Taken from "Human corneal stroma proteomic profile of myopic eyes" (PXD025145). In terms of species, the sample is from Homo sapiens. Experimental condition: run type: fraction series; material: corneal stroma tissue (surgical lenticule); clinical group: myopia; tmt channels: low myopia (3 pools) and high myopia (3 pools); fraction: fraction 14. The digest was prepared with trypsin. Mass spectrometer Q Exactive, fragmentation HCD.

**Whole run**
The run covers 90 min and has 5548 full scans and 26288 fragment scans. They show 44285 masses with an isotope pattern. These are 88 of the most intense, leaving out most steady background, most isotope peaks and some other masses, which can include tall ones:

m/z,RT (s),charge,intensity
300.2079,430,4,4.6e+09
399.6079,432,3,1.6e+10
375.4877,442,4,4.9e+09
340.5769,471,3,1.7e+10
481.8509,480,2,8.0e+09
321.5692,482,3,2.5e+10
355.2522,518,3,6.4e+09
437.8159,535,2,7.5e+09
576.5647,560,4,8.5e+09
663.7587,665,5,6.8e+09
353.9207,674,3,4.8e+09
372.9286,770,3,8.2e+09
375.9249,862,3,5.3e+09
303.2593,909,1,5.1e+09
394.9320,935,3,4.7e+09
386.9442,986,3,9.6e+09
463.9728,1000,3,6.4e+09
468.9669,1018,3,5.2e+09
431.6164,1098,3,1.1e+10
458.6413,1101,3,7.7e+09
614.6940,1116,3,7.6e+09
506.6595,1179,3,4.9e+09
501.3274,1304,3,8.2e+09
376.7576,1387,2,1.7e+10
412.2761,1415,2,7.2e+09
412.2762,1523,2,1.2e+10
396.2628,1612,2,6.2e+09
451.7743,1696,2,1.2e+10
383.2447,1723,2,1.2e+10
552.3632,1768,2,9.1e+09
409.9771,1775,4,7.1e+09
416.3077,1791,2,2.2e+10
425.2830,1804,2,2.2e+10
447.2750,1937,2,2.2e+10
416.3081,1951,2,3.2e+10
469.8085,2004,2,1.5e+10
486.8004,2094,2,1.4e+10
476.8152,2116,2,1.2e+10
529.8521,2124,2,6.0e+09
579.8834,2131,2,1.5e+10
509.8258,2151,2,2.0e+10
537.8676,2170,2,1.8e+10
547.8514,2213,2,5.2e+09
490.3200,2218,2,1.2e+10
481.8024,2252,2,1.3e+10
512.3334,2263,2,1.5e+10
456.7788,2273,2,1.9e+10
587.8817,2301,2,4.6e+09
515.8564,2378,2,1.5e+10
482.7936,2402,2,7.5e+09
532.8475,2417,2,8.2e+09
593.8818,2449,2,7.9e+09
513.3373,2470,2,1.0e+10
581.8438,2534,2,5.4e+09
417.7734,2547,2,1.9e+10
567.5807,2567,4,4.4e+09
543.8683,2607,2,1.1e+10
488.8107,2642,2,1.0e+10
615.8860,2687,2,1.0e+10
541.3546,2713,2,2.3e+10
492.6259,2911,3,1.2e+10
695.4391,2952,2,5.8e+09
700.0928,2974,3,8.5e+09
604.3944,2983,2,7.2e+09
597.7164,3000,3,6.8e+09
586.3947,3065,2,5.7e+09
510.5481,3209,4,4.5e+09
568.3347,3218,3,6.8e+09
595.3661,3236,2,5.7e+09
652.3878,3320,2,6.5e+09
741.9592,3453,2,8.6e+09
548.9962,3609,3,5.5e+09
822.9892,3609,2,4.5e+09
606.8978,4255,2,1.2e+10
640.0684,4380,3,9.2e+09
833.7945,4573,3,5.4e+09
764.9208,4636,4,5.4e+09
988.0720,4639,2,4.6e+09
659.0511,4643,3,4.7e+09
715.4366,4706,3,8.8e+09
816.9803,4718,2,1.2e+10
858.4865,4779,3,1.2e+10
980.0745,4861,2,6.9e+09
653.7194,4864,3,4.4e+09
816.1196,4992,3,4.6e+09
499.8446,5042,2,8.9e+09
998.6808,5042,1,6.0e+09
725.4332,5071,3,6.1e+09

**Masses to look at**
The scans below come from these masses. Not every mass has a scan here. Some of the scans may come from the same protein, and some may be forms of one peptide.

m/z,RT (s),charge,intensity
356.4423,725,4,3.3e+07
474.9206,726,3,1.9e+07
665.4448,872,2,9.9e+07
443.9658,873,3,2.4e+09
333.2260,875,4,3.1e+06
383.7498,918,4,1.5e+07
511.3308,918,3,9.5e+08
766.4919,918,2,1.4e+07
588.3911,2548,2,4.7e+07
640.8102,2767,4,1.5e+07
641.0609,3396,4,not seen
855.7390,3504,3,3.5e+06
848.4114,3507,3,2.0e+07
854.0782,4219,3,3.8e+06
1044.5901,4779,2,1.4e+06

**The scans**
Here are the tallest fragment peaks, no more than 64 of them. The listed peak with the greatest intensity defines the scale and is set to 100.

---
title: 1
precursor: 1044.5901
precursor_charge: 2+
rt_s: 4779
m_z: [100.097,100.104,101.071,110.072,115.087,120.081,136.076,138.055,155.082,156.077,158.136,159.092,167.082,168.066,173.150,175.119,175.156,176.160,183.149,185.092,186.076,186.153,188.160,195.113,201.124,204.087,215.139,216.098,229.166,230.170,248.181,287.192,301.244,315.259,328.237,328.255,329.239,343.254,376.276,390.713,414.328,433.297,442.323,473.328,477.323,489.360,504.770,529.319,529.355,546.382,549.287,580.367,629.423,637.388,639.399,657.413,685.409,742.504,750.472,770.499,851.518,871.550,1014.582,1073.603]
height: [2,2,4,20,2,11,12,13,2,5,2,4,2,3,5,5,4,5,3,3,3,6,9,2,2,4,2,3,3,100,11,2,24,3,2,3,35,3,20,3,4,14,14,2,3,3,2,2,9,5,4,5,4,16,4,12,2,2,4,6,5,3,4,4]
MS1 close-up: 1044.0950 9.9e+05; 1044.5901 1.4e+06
Call: no confident match

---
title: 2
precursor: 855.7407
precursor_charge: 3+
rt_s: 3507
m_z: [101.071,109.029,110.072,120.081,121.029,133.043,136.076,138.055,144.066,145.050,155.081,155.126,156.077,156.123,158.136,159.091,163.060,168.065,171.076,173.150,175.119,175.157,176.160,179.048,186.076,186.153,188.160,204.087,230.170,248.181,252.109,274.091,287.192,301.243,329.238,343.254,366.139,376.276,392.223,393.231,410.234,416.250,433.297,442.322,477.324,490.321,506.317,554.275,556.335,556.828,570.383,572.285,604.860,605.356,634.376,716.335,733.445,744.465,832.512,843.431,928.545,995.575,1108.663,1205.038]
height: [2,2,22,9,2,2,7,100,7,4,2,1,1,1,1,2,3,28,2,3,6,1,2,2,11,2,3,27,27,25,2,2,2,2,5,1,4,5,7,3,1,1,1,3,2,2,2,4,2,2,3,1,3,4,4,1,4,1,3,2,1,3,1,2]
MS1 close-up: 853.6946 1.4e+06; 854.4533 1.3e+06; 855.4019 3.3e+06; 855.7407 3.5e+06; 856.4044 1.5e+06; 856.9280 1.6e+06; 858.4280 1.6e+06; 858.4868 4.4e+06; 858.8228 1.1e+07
Call: [TMT6plex]-WQQGNIFSC[Carbamidomethyl]SVMHEALHNR and a sodium ion in place of a proton (+21.982 Da), position not fixed by the fragments - about even, 40% or other - about even, 60%
From: Immunoglobulin heavy constant gamma 3 (IGHG3, P01860), if the peptide is right
Peak labels: 230.170 = tag ion, 110.072 = Imm-H, 120.081 = Imm-F, 175.119 = y1+, 101.071 = Imm-Q, 133.043 = Imm-C(cam), 159.091 = Imm-W, 843.431 = b5+, 416.250 = b1+

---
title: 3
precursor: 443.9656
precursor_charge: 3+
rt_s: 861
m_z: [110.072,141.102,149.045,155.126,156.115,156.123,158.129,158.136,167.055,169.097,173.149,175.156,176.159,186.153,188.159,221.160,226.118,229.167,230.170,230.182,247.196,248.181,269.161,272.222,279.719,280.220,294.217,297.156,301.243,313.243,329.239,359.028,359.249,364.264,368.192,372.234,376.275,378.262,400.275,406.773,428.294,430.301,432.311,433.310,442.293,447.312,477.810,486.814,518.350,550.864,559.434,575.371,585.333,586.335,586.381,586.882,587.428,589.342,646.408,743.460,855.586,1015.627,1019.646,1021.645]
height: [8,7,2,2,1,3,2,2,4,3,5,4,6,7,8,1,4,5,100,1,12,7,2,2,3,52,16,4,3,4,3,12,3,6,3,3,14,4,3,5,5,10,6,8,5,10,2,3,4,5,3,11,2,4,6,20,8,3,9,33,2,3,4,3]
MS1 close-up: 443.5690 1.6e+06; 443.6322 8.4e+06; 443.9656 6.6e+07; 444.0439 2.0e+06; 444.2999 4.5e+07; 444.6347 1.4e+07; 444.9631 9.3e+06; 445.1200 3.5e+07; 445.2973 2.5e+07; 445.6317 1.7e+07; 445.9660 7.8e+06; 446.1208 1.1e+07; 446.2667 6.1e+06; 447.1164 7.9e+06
Call: [TMT6plex]-K[TMT6plex]PAGAAK[TMT6plex] - almost certain, 99%
From: Histone H1.4 (H1-4, P10412) (or a close relative)
Peak labels: 230.170 = tag ion, 743.460 = y6+, 294.217 = b1++, 376.275 = y1+, 575.371 = y4+, 447.312 = y2+, 646.408 = y5+, 587.428 = b1+, 442.293 = b5++, 406.773 = b4++, 226.118 = int(PAG), 297.156 = int(PAGA), 518.350 = y3+, 378.262 = b3++, 368.192 = int(PAGAA), 559.434 = a1+, 372.234 = y6++, 359.249 = y1-NH3+, 477.810 = b6++

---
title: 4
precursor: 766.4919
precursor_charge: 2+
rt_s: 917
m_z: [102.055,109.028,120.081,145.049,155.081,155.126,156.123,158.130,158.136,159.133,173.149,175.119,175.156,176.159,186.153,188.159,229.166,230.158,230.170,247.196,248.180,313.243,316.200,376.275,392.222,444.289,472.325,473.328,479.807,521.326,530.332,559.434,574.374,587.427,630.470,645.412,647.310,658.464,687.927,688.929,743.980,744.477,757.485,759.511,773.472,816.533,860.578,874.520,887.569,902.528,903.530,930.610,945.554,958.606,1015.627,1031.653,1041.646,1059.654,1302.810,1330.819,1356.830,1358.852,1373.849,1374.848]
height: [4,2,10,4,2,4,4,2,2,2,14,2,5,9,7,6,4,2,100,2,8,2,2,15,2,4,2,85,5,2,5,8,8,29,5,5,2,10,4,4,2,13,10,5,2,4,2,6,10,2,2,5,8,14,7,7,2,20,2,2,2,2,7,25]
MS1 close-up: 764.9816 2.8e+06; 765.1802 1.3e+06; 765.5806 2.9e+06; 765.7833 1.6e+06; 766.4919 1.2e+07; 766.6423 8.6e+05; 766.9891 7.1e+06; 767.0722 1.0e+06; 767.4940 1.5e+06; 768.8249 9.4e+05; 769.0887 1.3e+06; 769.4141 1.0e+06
Call: [TMT6plex]-K[TMT6plex]ATGAATPK[TMT6plex] - almost certain, 99%
From: Histone H1.4 (H1-4, P10412)
Peak labels: 230.170 = tag ion, 473.328 = y2+, 587.427 = b1+, 1059.654 = b7+, 376.275 = y1+, 958.606 = b6+, 887.569 = b5+, 757.485 = p-H2O++, 658.464 = b2+, 945.554 = y8+, 559.434 = a1+, 574.374 = y3+, 1031.653 = a7+, 874.520 = y7+, 530.332 = b7++, 645.412 = y4+, 759.511 = b3+, 479.807 = b6++, 930.610 = a6+, 630.470 = a2+, 816.533 = b4+, 444.289 = b5++, 1041.646 = b7-H2O+, 773.472 = y6+, 521.326 = b7-H2O++

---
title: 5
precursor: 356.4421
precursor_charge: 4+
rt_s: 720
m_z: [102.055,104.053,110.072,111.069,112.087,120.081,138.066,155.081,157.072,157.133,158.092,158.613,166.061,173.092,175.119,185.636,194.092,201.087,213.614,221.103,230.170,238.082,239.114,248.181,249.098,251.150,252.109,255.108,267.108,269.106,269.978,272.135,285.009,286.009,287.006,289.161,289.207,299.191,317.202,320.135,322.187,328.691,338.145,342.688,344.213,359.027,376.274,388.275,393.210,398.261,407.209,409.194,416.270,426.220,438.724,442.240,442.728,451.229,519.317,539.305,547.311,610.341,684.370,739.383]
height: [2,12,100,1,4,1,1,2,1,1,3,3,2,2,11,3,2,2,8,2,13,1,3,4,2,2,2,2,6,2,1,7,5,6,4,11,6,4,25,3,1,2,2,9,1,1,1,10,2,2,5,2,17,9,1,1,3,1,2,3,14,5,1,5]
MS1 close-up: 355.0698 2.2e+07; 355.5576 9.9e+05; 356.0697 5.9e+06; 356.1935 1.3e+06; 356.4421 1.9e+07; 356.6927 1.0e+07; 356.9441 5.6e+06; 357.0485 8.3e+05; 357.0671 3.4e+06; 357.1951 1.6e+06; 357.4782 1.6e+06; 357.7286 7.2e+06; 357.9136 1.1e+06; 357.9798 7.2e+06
Call: [TMT6plex]-SVMHEALHNR - almost certain, 99%
From: Immunoglobulin heavy constant gamma 3 (IGHG3, P01860)
Peak labels: 110.072 = Imm-H, 317.202 = b1+, 416.270 = b2+, 547.311 = b3+, 230.170 = tag ion, 104.053 = Imm-M, 175.119 = y1+, 289.161 = y2+, 388.275 = a2+, 426.220 = y3+, 342.688 = b4++, 213.614 = y3++, 272.135 = y2-NH3+, 267.108 = int(HE), 289.207 = a1+, 407.209 = b5++, 610.341 = y5+, 739.383 = y6+, 112.087 = Imm-R-NH3, 320.135 = int(HEA-H2O), 539.305 = y4+, 442.728 = b6++, 239.114 = int(HE-CO), 158.092 = y1-NH3+, 252.109 = int(HN), 102.055 = Imm-E, 173.092 = int(EA-CO), 398.261 = b2-H2O+, 249.098 = int(HE-H2O), 409.194 = y3-NH3+, 519.317 = a3+, 338.145 = int(HEA), 269.106 = int(MH), 201.087 = int(EA), 251.150 = int(LH), 684.370 = b4+, 438.724 = y7++, 322.187 = int(ALH), 451.229 = int(HEAL)

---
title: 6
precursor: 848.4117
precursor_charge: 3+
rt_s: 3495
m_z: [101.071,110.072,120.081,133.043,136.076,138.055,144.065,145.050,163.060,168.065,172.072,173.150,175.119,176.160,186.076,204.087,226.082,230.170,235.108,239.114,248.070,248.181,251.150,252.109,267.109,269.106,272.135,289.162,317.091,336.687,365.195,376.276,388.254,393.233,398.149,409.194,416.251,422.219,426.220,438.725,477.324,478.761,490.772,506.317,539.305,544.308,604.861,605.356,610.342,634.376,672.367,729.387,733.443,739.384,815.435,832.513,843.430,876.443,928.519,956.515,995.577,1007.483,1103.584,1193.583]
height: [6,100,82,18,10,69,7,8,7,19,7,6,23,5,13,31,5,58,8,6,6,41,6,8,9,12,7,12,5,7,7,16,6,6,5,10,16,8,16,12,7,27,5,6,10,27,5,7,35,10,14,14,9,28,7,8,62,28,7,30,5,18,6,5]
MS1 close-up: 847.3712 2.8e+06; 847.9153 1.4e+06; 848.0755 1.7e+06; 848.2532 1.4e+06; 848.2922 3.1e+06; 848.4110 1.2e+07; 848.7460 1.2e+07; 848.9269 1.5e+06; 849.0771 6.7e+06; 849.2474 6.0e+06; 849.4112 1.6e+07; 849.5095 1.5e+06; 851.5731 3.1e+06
Against scan 5, the neutral mass is about 1120.47 Da heavier. Shared peaks include that scan's y1+, y2+, y3+, y4+, y5+, y6+ and y7++.
Call: [TMT6plex]-WQQGNIFSC[Carbamidomethyl]SVMHEALHNR - almost certain, 99%
From: Immunoglobulin heavy constant gamma 3 (IGHG3, P01860)
Peak labels: 110.072 = Imm-H, 120.081 = Imm-F, 843.430 = b5+, 230.170 = tag ion, 610.342 = y5+, 956.515 = b6+, 739.384 = y6+, 876.443 = y7+, 544.308 = b2+, 175.119 = y1+, 1007.483 = y8+, 133.043 = Imm-C(cam), 416.251 = b1+, 426.220 = y3+, 672.367 = b3+, 729.387 = b4+, 269.106 = int(MH), 438.725 = y7++, 289.162 = y2+, 409.194 = y3-NH3+, 539.305 = y4+, 267.109 = int(HE), 235.108 = int(FS), 252.109 = int(HN), 815.435 = a5+, 272.135 = y2-NH3+, 928.519 = a6+, 365.195 = int(LHN), 172.072 = int(GN), 1103.584 = b7+, 101.071 = Imm-Q, 239.114 = int(HE-CO), 251.150 = int(LH), 388.254 = a1+, 248.070 = int(SC[Carbamidomethyl]), 1193.583 = y10+, 398.149 = int(MHE)

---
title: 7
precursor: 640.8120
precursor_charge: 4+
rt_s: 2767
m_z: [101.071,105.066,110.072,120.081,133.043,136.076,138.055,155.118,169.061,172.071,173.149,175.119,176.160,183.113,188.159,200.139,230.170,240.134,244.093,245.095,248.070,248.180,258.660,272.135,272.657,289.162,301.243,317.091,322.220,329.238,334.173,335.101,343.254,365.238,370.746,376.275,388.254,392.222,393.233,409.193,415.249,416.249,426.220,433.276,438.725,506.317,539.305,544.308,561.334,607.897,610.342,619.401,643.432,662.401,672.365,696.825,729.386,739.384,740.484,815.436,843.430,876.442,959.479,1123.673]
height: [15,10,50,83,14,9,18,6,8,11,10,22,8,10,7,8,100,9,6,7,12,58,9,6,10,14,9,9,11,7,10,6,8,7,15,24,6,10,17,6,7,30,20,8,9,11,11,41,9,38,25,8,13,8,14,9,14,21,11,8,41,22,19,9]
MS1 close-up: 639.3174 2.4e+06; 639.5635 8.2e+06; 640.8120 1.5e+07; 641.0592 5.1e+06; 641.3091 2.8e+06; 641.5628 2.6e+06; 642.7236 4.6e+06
Call: [TMT6plex]-WQQGNIFSC[Carbamidomethyl]SVM[Oxidation]HEALHNR isolated at M+1 - almost certain, 99%
From: Immunoglobulin heavy constant gamma 3 (IGHG3, P01860)
Peak labels: 230.170 = tag ion, 120.081 = Imm-F, 110.072 = Imm-H, 544.308 = b2+, 843.430 = b5+, 416.249 = b1+, 610.342 = y5+, 175.119 = y1+, 876.442 = y7+, 739.384 = y6+, 426.220 = y3+, 959.479 = y8-CH4SO+, 101.071 = Imm-Q, 729.386 = b4+, 672.365 = b3+, 133.043 = Imm-C(cam), 289.162 = y2+, 248.070 = int(SC[Carbamidomethyl]), 539.305 = y4+, 172.071 = int(GN), 438.725 = y7++, 317.091 = int(SC[Carbamidomethyl]S-H2O), 815.436 = a5+, 272.135 = y2-NH3+, 388.254 = a1+, 335.101 = int(SC[Carbamidomethyl]S), 409.193 = y3-NH3+

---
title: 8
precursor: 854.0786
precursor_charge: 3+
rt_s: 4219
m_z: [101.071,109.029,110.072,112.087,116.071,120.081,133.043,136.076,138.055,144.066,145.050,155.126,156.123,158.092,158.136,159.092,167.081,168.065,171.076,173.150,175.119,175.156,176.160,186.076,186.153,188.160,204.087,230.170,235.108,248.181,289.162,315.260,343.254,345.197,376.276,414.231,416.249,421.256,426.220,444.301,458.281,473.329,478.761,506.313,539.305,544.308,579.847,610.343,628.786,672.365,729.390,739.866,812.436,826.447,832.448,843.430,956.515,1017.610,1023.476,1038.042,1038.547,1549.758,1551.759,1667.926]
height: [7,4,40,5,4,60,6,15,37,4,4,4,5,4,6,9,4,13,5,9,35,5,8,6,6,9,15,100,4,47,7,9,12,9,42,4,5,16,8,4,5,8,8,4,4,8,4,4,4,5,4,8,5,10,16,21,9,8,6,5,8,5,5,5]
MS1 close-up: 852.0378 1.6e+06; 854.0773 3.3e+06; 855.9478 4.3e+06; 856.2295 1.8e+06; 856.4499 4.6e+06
Call: [TMT6plex]-WQQGNIFSC[Carbamidomethyl]SVM[Oxidation]HEALHNR isolated at M+1 - highly likely, 95%
From: Immunoglobulin heavy constant gamma 3 (IGHG3, P01860)
Peak labels: 230.170 = tag ion, 120.081 = Imm-F, 110.072 = Imm-H, 175.119 = y1+, 843.430 = b5+, 159.092 = Imm-W, 956.515 = b6+, 426.220 = y3+, 544.308 = b2+, 289.162 = y2+, 101.071 = Imm-Q, 133.043 = Imm-C(cam), 1023.476 = y8+, 672.365 = b3+, 416.249 = b1+, 112.087 = Imm-R-NH3, 158.092 = y1-NH3+, 729.390 = b4+, 539.305 = y4+, 610.343 = y5+

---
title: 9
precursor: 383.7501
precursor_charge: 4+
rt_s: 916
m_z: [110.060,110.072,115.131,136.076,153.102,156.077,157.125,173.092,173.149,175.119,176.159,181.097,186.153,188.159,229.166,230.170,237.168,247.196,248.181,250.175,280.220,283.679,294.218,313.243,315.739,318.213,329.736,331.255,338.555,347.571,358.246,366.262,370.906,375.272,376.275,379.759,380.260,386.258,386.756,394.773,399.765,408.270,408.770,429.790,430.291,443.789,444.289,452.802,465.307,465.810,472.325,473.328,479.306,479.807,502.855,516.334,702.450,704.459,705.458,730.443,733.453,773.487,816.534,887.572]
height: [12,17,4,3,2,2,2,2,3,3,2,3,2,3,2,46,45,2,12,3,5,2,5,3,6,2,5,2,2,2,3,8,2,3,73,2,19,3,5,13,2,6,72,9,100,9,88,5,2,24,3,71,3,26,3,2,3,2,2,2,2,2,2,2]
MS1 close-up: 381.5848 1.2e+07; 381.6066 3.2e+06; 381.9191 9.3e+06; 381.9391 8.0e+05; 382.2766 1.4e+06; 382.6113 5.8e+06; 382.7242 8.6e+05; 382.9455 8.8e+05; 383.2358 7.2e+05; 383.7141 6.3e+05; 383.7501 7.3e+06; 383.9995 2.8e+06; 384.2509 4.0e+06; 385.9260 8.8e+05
The same neutral mass as scan 4, in a different charge state and at about the same time. The peaks in common include scan 4's b4+, b5+, b5++, b6++, y1+ and y2+.
Call: [TMT6plex]-K[TMT6plex]ATGAATPK[TMT6plex] - almost certain, 99%
From: Histone H1.4 (H1-4, P10412)
Peak labels: 444.289 = b5++, 376.275 = y1+, 408.770 = b4++, 473.328 = y2+, 230.170 = tag ion, 237.168 = y2++, 479.807 = b6++, 380.260 = b3++, 329.736 = b2++, 294.218 = b1++, 887.572 = b5+, 399.765 = b4-H2O++, 173.092 = int(AT), 816.534 = b4+

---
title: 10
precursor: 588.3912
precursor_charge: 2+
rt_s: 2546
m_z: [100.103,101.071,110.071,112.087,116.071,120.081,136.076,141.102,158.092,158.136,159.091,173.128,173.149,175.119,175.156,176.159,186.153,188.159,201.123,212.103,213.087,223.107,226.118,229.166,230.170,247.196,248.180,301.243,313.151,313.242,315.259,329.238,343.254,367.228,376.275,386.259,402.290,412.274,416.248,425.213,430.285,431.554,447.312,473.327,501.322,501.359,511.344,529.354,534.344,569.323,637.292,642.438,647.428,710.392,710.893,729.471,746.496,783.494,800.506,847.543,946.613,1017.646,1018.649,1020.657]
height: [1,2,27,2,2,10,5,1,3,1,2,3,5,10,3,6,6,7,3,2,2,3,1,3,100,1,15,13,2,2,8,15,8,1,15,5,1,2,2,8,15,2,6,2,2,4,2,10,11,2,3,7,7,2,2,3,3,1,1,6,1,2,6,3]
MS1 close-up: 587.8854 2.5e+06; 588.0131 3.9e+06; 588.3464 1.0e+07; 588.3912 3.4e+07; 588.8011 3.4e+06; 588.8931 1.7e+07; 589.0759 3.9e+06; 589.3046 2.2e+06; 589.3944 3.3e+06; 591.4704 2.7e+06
Call: [TMT6plex]-VTVLSAK[TMT6plex] - almost certain, 99%
From: Platelet-derived growth factor receptor-like protein (PDGFRL, Q15198)
Peak labels: 230.170 = tag ion, 329.238 = b1+, 430.285 = b2+, 376.275 = y1+, 301.243 = a1+, 534.344 = y3+, 529.354 = b3+, 647.428 = y4+, 642.438 = b4+, 447.312 = y2+, 847.543 = y6+, 501.359 = a3+, 746.496 = y5+, 729.471 = b5+, 412.274 = b2-H2O+, 511.344 = b3-H2O+, 402.290 = a2+, 800.506 = b6+

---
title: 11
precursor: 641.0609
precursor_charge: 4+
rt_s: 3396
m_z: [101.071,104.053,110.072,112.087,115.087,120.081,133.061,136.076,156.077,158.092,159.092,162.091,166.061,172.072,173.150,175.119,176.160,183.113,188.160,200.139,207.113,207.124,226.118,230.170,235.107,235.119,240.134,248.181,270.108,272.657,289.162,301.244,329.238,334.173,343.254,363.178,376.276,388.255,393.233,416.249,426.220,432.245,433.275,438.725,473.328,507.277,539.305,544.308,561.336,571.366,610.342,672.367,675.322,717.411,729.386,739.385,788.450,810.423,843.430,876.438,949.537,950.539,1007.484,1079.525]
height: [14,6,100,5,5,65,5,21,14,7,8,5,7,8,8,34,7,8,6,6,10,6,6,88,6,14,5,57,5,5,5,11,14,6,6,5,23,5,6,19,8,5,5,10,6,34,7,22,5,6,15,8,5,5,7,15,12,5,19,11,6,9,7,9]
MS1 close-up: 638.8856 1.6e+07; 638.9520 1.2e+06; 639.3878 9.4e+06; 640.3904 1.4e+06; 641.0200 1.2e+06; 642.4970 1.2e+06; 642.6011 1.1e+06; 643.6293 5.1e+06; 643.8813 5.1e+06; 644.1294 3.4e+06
Call: [TMT6plex]-WQQGNIFSC[Carbamidomethyl]SVM[Oxidation]HEALHNR isolated at M+2 - almost certain, 99%
From: Immunoglobulin heavy constant gamma 3 (IGHG3, P01860)
Peak labels: 110.072 = Imm-H, 230.170 = tag ion, 120.081 = Imm-F, 175.119 = y1+, 544.308 = b2+, 843.430 = b5+, 416.249 = b1+, 610.342 = y5+, 739.385 = y6+, 101.071 = Imm-Q, 876.438 = y7+, 207.113 = int(FS-CO), 438.725 = y7++, 672.367 = b3+, 426.220 = y3+, 172.072 = int(GN), 159.092 = Imm-W, 158.092 = y1-NH3+, 729.386 = b4+, 539.305 = y4+, 235.107 = int(FS), 104.053 = Imm-M, 289.162 = y2+, 388.255 = a1+, 112.087 = Imm-R-NH3

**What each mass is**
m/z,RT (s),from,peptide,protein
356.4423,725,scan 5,[TMT6plex]-SVMHEALHNR,IGHG3
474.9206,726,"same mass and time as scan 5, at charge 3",[TMT6plex]-SVMHEALHNR,IGHG3
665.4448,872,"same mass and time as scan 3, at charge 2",[TMT6plex]-K[TMT6plex]PAGAAK[TMT6plex],H1-4 (or a close relative)
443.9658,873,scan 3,[TMT6plex]-K[TMT6plex]PAGAAK[TMT6plex],H1-4 (or a close relative)
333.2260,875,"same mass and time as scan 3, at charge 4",[TMT6plex]-K[TMT6plex]PAGAAK[TMT6plex],H1-4 (or a close relative)
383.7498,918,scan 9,[TMT6plex]-K[TMT6plex]ATGAATPK[TMT6plex],H1-4
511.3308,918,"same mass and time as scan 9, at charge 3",[TMT6plex]-K[TMT6plex]ATGAATPK[TMT6plex],H1-4
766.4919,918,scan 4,[TMT6plex]-K[TMT6plex]ATGAATPK[TMT6plex],H1-4
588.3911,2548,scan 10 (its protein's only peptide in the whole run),[TMT6plex]-VTVLSAK[TMT6plex],PDGFRL (rests on one peptide)
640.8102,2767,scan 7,[TMT6plex]-WQQGNIFSC[Carbamidomethyl]SVM[Oxidation]HEALHNR isolated at M+1,IGHG3
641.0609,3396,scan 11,[TMT6plex]-WQQGNIFSC[Carbamidomethyl]SVM[Oxidation]HEALHNR isolated at M+2,IGHG3
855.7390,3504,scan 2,[TMT6plex]-WQQGNIFSC[Carbamidomethyl]SVMHEALHNR + a sodium ion in place of a proton (+21.982 Da) (site open) (only a guess),"IGHG3, if the peptide is right"
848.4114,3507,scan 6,[TMT6plex]-WQQGNIFSC[Carbamidomethyl]SVMHEALHNR,IGHG3
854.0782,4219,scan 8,[TMT6plex]-WQQGNIFSC[Carbamidomethyl]SVM[Oxidation]HEALHNR isolated at M+1,IGHG3
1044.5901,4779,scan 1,unlabelled,-

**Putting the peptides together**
- Scans 3, 4 and 9: 2 peptides of Histone H1.4 (H1-4, P10412). These scans cover residues 130-136 and 140-148 of its 219 residues. 1 of the peptides could also come from a close relative.
- Scans 5, 6, 7, 8 and 11: 2 peptides of Immunoglobulin heavy constant gamma 3 (IGHG3, P01860). These scans cover residues 347-365 of its 446 residues. Scan 2 may belong here too.